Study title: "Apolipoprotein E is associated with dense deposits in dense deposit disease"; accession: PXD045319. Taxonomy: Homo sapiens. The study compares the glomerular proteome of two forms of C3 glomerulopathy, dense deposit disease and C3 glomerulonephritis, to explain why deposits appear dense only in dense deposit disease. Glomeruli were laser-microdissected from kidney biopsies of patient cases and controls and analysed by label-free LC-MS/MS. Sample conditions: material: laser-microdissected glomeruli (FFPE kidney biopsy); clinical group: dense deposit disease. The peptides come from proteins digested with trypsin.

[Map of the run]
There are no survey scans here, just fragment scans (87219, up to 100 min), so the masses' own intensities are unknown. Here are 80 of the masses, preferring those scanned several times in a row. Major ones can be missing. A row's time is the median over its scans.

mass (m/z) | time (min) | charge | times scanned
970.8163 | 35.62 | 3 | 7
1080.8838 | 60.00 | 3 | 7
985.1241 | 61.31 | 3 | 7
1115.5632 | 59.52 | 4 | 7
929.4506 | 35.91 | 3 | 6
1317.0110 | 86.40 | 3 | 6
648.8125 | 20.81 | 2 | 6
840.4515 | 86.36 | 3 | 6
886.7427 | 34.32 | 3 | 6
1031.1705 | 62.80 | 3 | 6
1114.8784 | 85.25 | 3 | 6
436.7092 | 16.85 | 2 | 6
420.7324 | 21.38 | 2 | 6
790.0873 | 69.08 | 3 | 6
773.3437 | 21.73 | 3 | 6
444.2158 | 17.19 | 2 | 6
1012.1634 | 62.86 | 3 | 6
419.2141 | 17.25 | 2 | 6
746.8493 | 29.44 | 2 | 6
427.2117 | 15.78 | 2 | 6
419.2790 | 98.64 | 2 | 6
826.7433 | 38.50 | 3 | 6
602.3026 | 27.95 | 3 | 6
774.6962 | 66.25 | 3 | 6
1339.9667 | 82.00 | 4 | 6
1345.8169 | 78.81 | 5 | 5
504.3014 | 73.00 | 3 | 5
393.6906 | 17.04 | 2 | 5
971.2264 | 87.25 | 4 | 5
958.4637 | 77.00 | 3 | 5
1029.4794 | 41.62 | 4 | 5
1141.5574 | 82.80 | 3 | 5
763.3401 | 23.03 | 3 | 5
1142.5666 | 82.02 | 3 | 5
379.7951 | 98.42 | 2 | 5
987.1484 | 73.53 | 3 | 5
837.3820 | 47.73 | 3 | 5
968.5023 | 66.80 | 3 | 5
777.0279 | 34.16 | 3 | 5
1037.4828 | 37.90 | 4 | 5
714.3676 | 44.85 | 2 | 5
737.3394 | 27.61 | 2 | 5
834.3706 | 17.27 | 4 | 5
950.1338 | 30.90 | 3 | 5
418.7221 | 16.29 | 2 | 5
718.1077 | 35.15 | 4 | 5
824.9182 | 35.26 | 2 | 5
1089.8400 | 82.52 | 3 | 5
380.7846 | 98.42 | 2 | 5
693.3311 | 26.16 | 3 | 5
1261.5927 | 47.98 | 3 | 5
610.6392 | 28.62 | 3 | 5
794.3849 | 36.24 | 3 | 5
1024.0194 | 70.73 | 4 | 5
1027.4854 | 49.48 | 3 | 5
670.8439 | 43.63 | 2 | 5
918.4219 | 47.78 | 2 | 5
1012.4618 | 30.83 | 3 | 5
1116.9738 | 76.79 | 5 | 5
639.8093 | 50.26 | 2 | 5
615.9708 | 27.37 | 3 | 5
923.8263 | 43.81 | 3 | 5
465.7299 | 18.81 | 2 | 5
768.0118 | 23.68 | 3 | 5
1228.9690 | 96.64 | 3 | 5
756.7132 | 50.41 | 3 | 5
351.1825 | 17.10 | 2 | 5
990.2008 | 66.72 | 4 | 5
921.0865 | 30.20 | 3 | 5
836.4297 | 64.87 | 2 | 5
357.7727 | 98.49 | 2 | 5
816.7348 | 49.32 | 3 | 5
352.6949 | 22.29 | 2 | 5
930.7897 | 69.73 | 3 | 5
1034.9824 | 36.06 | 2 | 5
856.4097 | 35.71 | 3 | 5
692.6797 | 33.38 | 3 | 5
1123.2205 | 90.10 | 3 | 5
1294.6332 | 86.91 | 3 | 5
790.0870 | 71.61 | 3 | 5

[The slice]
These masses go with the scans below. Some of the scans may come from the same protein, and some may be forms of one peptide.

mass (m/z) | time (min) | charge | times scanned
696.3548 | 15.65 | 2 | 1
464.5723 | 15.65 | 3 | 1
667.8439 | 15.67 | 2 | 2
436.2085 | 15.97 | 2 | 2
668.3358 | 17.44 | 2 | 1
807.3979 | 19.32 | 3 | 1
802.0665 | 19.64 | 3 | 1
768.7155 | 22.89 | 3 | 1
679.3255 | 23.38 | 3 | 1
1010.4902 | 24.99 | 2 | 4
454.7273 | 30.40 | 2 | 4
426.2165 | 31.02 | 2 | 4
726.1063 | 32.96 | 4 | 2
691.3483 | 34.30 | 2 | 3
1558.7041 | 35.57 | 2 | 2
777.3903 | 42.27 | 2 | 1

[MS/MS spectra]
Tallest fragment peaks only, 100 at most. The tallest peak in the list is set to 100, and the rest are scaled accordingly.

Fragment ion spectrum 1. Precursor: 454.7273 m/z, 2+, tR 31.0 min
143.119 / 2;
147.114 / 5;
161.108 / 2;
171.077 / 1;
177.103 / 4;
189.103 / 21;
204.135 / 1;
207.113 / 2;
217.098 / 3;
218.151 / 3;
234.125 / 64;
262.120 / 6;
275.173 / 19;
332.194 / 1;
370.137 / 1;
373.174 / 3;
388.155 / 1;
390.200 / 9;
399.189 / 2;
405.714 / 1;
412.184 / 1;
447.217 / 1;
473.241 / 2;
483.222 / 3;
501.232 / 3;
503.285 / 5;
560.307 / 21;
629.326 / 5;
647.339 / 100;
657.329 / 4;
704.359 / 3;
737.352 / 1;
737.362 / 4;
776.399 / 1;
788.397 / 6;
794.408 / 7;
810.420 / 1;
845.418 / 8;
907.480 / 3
Candidates, best first:
- [+57.0215]-GFSGLDGAK, 85%
Marked peaks:
- y1, 147.11
- y2, 218.15
- a2, 234.13
- b2, 262.12
- y3, 275.17
- y4-NH3, 373.17
- y4, 390.20
- y5, 503.29
- y6, 560.31
- y7-H2O, 629.33
- y7, 647.34
- y8-H2O, 776.40
- y8, 794.41

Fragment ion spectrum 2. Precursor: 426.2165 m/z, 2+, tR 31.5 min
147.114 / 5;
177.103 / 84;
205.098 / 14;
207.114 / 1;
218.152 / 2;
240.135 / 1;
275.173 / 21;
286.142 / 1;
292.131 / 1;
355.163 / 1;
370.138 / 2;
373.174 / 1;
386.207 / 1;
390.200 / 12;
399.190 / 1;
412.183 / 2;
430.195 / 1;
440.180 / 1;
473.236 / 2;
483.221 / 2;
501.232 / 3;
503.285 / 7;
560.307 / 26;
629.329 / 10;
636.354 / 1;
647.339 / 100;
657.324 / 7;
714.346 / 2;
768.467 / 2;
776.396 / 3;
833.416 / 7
Against scan 1, the neutral mass is about 57.02 Da lighter. Shared peaks include that scan's y1, y2, y3, y4, y5, y6 and y7. Shifted by that mass: scan 1's b2 to 205.10.
Candidates, best first:
- GFSGLDGAK, 99%
Marked peaks:
- y1, 147.11
- a2, 177.10
- b2, 205.10
- y2, 218.15
- y3, 275.17
- internal-GLD, 286.14
- b3, 292.13
- y4-NH3, 373.17
- y4, 390.20
- y5, 503.29
- y6, 560.31
- y7-H2O, 629.33
- y7, 647.34
- y8-H2O, 776.40

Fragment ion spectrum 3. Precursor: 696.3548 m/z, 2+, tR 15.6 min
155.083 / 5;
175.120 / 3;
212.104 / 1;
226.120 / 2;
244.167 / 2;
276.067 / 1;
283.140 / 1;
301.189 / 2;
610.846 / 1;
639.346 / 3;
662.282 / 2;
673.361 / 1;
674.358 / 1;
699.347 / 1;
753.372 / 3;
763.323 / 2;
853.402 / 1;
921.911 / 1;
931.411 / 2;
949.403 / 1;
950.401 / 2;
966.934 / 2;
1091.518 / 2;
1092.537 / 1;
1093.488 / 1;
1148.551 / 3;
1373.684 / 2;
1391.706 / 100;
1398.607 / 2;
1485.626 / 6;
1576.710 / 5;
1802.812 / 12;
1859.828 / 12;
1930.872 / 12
Candidates, best first:
- [+57.0215]-GPAGERGSPGPAGPK, 30%
- GPAGE[+57.0215]RGSPGPAGPK, 5%
Marked peaks, assuming the first:
- b2, 212.10
- y2, 244.17
- b3, 283.14
- y3, 301.19
- b13, 1148.55
- parent, 1391.71

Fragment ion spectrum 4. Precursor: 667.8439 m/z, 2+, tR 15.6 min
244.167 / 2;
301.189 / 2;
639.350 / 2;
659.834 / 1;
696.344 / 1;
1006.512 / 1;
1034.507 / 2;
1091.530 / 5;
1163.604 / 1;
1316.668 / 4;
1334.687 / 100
Candidates, best first:
- GPAGERGSPGPAGPK, 60%
Marked peaks:
- y2, 244.17
- y3, 301.19
- a12, 1006.51
- b12, 1034.51
- b13, 1091.53
- parent, 1334.69

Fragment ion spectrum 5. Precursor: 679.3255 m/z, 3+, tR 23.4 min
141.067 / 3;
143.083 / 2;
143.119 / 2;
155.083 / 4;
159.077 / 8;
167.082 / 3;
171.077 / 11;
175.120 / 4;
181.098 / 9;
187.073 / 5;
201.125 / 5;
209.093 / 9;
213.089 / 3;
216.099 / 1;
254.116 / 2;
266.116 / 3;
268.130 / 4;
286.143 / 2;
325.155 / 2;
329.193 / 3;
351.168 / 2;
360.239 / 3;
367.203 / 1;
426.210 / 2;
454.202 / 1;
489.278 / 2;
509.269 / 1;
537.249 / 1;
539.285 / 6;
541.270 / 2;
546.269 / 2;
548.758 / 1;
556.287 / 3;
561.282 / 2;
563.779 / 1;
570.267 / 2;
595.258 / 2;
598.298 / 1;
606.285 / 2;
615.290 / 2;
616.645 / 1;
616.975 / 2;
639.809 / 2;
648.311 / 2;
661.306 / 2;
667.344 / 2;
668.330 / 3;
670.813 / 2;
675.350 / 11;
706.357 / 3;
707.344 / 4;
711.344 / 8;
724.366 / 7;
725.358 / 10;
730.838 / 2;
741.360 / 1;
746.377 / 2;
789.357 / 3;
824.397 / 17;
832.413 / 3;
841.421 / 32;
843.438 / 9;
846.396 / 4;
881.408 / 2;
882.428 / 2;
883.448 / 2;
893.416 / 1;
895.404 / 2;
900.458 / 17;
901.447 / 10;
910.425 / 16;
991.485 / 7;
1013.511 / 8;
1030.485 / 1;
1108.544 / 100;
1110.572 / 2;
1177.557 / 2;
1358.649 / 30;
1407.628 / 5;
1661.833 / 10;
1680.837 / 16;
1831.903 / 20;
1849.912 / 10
Candidates, best first:
- GEP[+15.9949]GP[+15.9949]VGVQGP[+15.9949]P[+15.9949]GPAGEEGKR, 45%
Marked peaks:
- internal-P[+15.9949]G-CO, 143.08
- internal-GP, 155.08
- a2, 159.08
- internal-P[+15.9949]G, 171.08
- y1, 175.12
- b2, 187.07
- internal-P[+15.9949]GP, 268.13
- y3, 360.24
- y4, 489.28
- internal-P[+15.9949]GP[+15.9949]VGV, 539.29
- y11++, 563.78
- y6, 675.35
- b8-H2O, 707.34
- b8, 725.36
- y7, 746.38
- y8, 843.44
- y9-NH3, 883.45
- b10-NH3, 893.42
- y9, 900.46
- b10, 910.43
- y10, 1013.51
- y11-H2O, 1108.54
- y17-H2O, 1661.83
- y19-H2O, 1831.90
- y19, 1849.91

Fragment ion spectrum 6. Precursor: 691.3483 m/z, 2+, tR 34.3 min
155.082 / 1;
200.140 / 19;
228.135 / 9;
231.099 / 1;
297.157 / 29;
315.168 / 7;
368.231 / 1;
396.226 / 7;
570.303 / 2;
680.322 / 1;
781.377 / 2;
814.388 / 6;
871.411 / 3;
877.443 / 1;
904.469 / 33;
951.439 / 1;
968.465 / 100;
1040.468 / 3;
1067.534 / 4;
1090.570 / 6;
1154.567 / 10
Candidates, best first:
- GGISVPGPM[+15.9949]GPSGPR, 60%
- GGISVPGP[+15.9949]MGPSGPR, 25%
Marked peaks, assuming the first:
- internal-PG, 155.08
- a3, 200.14
- b3, 228.14
- b4-H2O, 297.16
- b4, 315.17
- b5-H2O, 396.23
- y6, 570.30
- y8, 814.39
- y9, 871.41
- y10-CH4SO, 904.47
- y10-NH3, 951.44
- y10, 968.47
- y11, 1067.53
- y12-CH4SO, 1090.57
- y12, 1154.57

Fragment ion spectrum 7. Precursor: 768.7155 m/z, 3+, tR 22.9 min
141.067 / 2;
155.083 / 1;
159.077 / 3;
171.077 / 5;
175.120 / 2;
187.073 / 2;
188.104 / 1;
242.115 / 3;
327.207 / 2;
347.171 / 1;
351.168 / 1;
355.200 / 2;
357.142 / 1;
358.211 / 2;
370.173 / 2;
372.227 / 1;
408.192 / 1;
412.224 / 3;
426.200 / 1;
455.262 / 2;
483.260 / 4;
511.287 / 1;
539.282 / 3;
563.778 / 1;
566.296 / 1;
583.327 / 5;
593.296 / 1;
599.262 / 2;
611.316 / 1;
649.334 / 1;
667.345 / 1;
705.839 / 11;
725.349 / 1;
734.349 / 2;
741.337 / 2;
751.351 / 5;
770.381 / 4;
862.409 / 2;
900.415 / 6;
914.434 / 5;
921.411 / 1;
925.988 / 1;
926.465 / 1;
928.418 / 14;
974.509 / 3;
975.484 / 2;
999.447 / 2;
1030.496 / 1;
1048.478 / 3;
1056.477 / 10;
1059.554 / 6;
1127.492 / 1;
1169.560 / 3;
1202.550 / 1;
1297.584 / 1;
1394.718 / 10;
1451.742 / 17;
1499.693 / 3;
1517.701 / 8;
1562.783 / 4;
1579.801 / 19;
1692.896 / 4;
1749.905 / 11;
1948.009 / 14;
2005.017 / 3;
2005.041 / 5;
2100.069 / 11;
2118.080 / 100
Candidates, best first:
- GEP[+15.9949]GP[+15.9949]VGVQGPP[+15.9949]GPAGEEGKRGAR, 35%
Marked peaks:
- internal-GP, 155.08
- a2, 159.08
- internal-P[+15.9949]G, 171.08
- y1, 175.12
- b2, 187.07
- b4, 357.14
- internal-P[+15.9949]GP[+15.9949]VGV, 539.28
- y13++, 649.33
- b8, 725.35
- b20-H2O++, 914.43
- y20++, 974.51
- y14, 1394.72
- y15, 1451.74
- y16-NH3, 1562.78
- y16, 1579.80
- y20, 1948.01
- y21, 2005.02
- y22-H2O, 2100.07
- y22, 2118.08

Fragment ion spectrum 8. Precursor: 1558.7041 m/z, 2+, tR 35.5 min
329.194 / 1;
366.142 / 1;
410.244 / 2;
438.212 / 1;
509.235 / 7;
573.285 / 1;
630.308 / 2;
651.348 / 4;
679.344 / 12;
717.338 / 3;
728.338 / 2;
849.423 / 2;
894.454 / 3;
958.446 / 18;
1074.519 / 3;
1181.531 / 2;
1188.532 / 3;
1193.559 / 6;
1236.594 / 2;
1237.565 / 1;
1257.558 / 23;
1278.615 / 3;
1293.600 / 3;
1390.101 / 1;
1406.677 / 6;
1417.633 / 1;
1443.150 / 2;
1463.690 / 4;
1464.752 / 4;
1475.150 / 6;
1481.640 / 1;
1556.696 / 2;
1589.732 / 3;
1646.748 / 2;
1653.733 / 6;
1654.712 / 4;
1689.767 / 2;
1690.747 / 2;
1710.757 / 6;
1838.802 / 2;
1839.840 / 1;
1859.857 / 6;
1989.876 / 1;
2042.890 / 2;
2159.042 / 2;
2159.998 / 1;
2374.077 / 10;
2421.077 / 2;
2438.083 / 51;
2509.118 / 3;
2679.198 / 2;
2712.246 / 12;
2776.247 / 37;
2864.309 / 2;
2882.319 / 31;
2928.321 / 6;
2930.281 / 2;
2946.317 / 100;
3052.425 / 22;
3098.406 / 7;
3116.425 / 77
Candidates, best first:
- GLP[+15.9949]GPP[+15.9949]GAP[+15.9949]GPQGFQGPP[+15.9949]GEP[+15.9949]GEP[+15.9949]GASGPM[+15.9949]GPR, 75%
Marked peaks:
- y3, 329.19
- internal-P[+15.9949]GPP[+15.9949]GA, 509.24
- y5, 573.29
- y6, 630.31
- a8, 651.35
- b8, 679.34
- y7, 717.34
- b10, 849.42
- y10, 958.45
- b12, 1074.52
- y13-CH4SO, 1193.56
- y13, 1257.56
- b14, 1278.62
- b15, 1406.68
- b16, 1463.69
- y17-CH4SO, 1589.73
- y18-CH4SO, 1646.75
- y17, 1653.73
- y18, 1710.76
- y19, 1838.80
- b20, 1859.86
- y21, 2042.89
- y25-CH4SO, 2374.08
- y25-NH3, 2421.08
- y25, 2438.08
- y26, 2509.12
- y28, 2679.20
- y29-CH4SO, 2712.25
- y29, 2776.25
- y31-CH4SO, 2882.32
- y31-H2O, 2928.32
- y31, 2946.32
- parent, 3116.43

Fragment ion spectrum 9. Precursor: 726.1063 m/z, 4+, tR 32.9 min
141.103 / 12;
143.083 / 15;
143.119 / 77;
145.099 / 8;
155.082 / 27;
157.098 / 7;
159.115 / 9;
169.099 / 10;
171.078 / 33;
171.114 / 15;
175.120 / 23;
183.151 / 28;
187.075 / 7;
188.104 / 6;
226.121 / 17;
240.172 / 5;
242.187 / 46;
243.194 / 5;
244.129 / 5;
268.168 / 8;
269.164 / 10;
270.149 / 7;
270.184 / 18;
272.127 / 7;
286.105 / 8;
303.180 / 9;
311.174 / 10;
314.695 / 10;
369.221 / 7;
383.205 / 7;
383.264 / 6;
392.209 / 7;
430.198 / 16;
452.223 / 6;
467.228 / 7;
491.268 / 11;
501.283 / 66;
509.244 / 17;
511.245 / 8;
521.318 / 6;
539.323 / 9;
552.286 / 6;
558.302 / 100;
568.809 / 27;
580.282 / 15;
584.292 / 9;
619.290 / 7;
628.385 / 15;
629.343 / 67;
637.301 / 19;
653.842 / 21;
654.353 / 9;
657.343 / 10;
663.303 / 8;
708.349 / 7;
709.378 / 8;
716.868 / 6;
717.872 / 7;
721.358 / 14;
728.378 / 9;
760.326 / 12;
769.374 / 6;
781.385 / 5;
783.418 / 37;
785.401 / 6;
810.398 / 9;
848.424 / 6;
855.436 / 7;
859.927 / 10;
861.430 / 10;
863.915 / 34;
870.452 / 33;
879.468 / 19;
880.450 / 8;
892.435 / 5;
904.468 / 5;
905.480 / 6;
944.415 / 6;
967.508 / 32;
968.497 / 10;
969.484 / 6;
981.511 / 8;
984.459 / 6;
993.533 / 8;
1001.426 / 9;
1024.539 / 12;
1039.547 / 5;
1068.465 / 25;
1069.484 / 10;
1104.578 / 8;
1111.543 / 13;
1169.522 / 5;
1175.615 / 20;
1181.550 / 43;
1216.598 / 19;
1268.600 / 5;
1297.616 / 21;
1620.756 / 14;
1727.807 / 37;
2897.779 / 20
Candidates, best first: unassigned

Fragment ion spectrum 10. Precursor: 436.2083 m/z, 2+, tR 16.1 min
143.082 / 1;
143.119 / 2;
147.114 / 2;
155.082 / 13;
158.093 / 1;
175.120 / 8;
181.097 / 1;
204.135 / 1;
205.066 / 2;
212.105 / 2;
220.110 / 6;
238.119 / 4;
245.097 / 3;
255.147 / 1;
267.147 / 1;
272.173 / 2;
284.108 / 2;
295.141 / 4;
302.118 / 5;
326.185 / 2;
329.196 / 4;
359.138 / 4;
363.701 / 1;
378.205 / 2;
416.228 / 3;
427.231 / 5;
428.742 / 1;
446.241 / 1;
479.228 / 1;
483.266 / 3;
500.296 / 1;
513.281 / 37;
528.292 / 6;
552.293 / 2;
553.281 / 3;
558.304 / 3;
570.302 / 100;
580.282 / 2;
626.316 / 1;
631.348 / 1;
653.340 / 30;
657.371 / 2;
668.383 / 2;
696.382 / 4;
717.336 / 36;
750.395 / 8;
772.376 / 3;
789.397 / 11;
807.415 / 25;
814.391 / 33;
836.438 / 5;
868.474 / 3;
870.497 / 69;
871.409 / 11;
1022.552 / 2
Candidates, best first:
- GPM[+15.9949]GPSGPR, 99%
Marked peaks:
- b2, 155.08
- y1-NH3, 158.09
- y1, 175.12
- internal-M[+15.9949]G, 205.07
- b3-CH4SO, 238.12
- internal-PM[+15.9949], 245.10
- y2-NH3, 255.15
- y2, 272.17
- b3-H2O, 284.11
- b4-CH4SO, 295.14
- b3, 302.12
- y3, 329.20
- b4, 359.14
- y4, 416.23
- b6-CH4SO, 479.23
- y5, 513.28
- y6-H2O, 552.29
- y6-NH3, 553.28
- y6, 570.30
- y7-CH4SO, 653.34
- y7, 717.34
- y8-CH4SO, 750.40
- y8, 814.39
- parent, 871.41

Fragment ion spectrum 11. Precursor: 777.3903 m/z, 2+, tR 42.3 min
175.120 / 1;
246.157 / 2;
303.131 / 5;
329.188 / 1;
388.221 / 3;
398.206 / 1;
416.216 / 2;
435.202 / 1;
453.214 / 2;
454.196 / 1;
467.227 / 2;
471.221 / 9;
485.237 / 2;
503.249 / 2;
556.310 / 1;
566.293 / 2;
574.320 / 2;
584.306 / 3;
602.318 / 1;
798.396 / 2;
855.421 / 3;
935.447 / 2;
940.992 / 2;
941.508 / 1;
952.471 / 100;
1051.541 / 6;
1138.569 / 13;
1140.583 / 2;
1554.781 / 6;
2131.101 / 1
Candidates, best first:
- STGGISVPGPMGPSGPR, 99%
Marked peaks:
- y1, 175.12
- b4, 303.13
- a5, 388.22
- b5-H2O, 398.21
- b5, 416.22
- b6-H2O, 485.24
- b6, 503.25
- a7, 574.32
- b7-H2O, 584.31
- b7, 602.32
- y8, 798.40
- y9, 855.42
- y10-NH3, 935.45
- y10, 952.47
- y11, 1051.54
- b13, 1138.57

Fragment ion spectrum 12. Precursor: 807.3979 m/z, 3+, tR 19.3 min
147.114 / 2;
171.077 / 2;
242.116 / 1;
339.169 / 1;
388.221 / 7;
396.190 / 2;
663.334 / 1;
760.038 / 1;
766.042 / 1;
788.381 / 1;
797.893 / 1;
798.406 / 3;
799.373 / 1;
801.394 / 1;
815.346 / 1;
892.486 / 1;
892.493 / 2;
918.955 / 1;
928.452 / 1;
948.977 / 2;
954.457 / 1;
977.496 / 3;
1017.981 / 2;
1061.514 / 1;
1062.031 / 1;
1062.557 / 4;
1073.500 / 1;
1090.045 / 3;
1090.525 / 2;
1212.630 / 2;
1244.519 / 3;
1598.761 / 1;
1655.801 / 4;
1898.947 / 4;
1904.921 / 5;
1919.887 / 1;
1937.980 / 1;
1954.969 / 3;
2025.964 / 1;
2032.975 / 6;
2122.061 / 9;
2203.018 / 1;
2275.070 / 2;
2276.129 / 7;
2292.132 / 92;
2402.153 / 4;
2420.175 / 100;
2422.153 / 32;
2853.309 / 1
Candidates, best first:
- GSPGPAGP[+15.9949]KGSP[+15.9949]GEAGRP[+15.9949]GEAGLP[+15.9949]GAK, 75%
Marked peaks:
- y1, 147.11
- b3, 242.12
- y4, 388.22
- b5, 396.19
- y9-NH3, 798.41
- parent-H2O+++, 801.39
- y20++, 948.98
- y21++, 977.50
- b24++, 1073.50
- y24++, 1090.05
- y13, 1212.63
- y17, 1598.76
- y18, 1655.80
- b22, 1919.89
- b23, 2032.98
- y23, 2122.06
- b25, 2203.02
- y25, 2276.13
- parent, 2420.18

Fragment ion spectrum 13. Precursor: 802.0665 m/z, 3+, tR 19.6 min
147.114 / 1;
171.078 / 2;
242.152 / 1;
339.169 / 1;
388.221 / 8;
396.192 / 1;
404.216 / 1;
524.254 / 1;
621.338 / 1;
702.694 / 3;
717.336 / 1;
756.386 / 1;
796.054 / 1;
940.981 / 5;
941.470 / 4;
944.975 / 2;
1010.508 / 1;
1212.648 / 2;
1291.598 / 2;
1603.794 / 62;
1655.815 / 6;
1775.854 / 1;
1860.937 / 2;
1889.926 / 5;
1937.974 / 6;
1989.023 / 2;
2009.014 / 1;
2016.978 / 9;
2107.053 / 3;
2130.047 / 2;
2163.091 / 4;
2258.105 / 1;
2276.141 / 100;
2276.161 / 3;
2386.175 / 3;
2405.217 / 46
Candidates, best first:
- GSPGPAGPKGSP[+15.9949]GEAGRP[+15.9949]GEAGLP[+15.9949]GAK, 35%
Marked peaks:
- y1, 147.11
- y4, 388.22
- b5, 396.19
- b7, 524.25
- y16++, 756.39
- parent-H2O+++, 796.05
- y20++, 940.98
- y13, 1212.65
- y18, 1655.82
- b20, 1775.85
- y21, 1937.97
- y22, 2009.01
- b23, 2016.98
- b24, 2130.05
- y24, 2163.09
- b26, 2258.11

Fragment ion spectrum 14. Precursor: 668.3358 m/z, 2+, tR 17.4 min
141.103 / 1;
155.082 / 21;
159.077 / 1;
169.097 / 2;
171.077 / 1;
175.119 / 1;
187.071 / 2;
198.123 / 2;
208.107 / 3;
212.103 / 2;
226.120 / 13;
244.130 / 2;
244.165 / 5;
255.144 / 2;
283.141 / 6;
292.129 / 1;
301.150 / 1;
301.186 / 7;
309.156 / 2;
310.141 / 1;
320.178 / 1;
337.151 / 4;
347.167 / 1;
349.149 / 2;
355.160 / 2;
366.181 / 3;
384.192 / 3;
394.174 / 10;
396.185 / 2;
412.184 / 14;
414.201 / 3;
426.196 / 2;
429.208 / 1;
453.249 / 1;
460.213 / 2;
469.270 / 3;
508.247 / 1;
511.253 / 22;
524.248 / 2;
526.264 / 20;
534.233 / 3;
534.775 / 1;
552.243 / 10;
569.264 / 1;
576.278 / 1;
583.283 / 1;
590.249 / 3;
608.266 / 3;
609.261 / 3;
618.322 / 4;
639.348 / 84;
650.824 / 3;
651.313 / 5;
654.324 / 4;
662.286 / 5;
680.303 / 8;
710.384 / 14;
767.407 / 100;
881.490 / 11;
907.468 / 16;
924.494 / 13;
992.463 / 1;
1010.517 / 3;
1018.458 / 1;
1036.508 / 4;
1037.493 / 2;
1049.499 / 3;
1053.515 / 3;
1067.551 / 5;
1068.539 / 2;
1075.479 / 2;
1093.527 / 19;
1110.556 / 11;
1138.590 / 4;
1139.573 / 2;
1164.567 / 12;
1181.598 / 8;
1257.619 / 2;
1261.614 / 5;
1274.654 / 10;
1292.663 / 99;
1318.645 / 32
Candidates, best first:
- GPAGER[+0.9840]GSPGPAGPK, 90%
Marked peaks:
- internal-PA-CO, 141.10
- b2, 155.08
- internal-GE-CO, 159.08
- internal-PA, 169.10
- internal-GE, 187.07
- a3, 198.12
- b3-H2O, 208.11
- b3, 226.12
- y2, 244.17
- a4, 255.14
- b4, 283.14
- y3, 301.19
- internal-PAGE, 355.16
- b5-H2O, 394.17
- b5, 412.18
- y5, 469.27
- b6-NH3, 552.24
- b6, 569.26
- b7-NH3, 609.26
- y8, 710.38
- y9, 767.41
- y10-NH3, 907.47
- y10, 924.49
- b12-NH3, 1018.46
- y11-NH3, 1036.51
- b13-NH3, 1075.48
- y12-NH3, 1093.53
- y12, 1110.56
- y13-NH3, 1164.57
- y13, 1181.60
- y14-NH3, 1261.61

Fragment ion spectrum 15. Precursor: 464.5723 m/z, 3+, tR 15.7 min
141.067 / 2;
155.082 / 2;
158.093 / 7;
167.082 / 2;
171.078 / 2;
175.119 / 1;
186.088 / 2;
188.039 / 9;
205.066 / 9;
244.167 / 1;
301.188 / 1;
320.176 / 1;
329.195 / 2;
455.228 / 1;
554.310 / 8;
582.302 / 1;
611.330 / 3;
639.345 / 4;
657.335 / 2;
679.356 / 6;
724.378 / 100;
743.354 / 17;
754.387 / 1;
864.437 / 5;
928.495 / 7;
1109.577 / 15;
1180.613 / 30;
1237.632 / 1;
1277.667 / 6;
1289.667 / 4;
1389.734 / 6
Candidates, best first:
- [+57.0215]-GPAGERGSPGPAGPK, 30%
Marked peaks:
- y2, 244.17
- y3, 301.19
- y13-NH3++, 582.30
- y12, 1109.58
- y13, 1180.61
- y14, 1277.67

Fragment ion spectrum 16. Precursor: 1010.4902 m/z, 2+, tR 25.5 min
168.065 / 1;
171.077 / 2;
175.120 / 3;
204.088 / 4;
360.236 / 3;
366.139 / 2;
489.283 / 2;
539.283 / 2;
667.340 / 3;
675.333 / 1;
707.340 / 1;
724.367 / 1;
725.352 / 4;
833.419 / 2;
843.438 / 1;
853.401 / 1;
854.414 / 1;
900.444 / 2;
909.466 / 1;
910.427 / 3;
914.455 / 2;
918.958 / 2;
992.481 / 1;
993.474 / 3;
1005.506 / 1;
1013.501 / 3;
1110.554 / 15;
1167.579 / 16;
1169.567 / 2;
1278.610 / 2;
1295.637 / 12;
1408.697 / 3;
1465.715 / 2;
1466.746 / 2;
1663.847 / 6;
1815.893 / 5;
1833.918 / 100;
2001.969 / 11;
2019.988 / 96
Candidates, best first:
- GEP[+15.9949]GP[+15.9949]VGVQGPP[+15.9949]GPAGEEGKR, 70%
Marked peaks:
- internal-P[+15.9949]G, 171.08
- y1, 175.12
- y3, 360.24
- y4, 489.28
- internal-P[+15.9949]GP[+15.9949]VGV, 539.28
- y6, 675.33
- b8-H2O, 707.34
- b8, 725.35
- y8, 843.44
- b9, 853.40
- y9, 900.44
- b10, 910.43
- y10, 1013.50
- y11, 1110.55
- y12, 1167.58
- y13-NH3, 1278.61
- y13, 1295.64
- y17, 1663.85
- y19-H2O, 1815.89
- y19, 1833.92
- parent, 2019.99

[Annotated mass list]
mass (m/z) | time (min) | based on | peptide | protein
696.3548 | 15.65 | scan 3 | [+57.0215]-GPAGERGSPGPAGPK (only a guess) | COL1A1, if the peptide is right
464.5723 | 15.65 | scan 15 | [+57.0215]-GPAGERGSPGPAGPK (only a guess) | COL1A1, if the peptide is right
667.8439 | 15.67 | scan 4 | GPAGERGSPGPAGPK (uncertain) | COL1A1, if the peptide is right
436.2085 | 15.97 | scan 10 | GPM[+15.9949]GPSGPR | COL1A1
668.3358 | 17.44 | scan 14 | GPAGER[+0.9840]GSPGPAGPK | COL1A1
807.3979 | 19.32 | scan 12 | GSPGPAGP[+15.9949]KGSP[+15.9949]GEAGRP[+15.9949]GEAGLP[+15.9949]GAK (uncertain) | COL1A1, if the peptide is right
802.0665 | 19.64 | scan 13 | GSPGPAGPKGSP[+15.9949]GEAGRP[+15.9949]GEAGLP[+15.9949]GAK (only a guess) | COL1A1, if the peptide is right
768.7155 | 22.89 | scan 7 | GEP[+15.9949]GP[+15.9949]VGVQGPP[+15.9949]GPAGEEGKRGAR (only a guess) | COL1A1, if the peptide is right
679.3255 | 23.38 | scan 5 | GEP[+15.9949]GP[+15.9949]VGVQGP[+15.9949]P[+15.9949]GPAGEEGKR (only a guess) | COL1A1, if the peptide is right
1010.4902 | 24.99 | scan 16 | GEP[+15.9949]GP[+15.9949]VGVQGPP[+15.9949]GPAGEEGKR (uncertain) | COL1A1, if the peptide is right
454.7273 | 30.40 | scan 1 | [+57.0215]-GFSGLDGAK | COL1A1
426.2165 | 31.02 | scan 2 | GFSGLDGAK | COL1A1
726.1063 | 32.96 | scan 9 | no label | -
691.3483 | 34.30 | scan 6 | GGISVPGPM[+15.9949]GPSGPR (site uncertain) | COL1A1
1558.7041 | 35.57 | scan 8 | GLP[+15.9949]GPP[+15.9949]GAP[+15.9949]GPQGFQGPP[+15.9949]GEP[+15.9949]GEP[+15.9949]GASGPM[+15.9949]GPR (uncertain) | COL1A1, if the peptide is right
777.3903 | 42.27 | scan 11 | STGGISVPGPMGPSGPR | COL1A1

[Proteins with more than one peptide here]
- Scans 1, 2, 6, 10, 11 and 14: 5 peptides of Collagen alpha-1(I) chain (COL1A1, P02452). These scans cover residues 171-187, 269-277 and 506-520 of its 1464 residues. Scans 3, 4, 5, 7, 8, 12, 13, 15 and 16 may belong here too.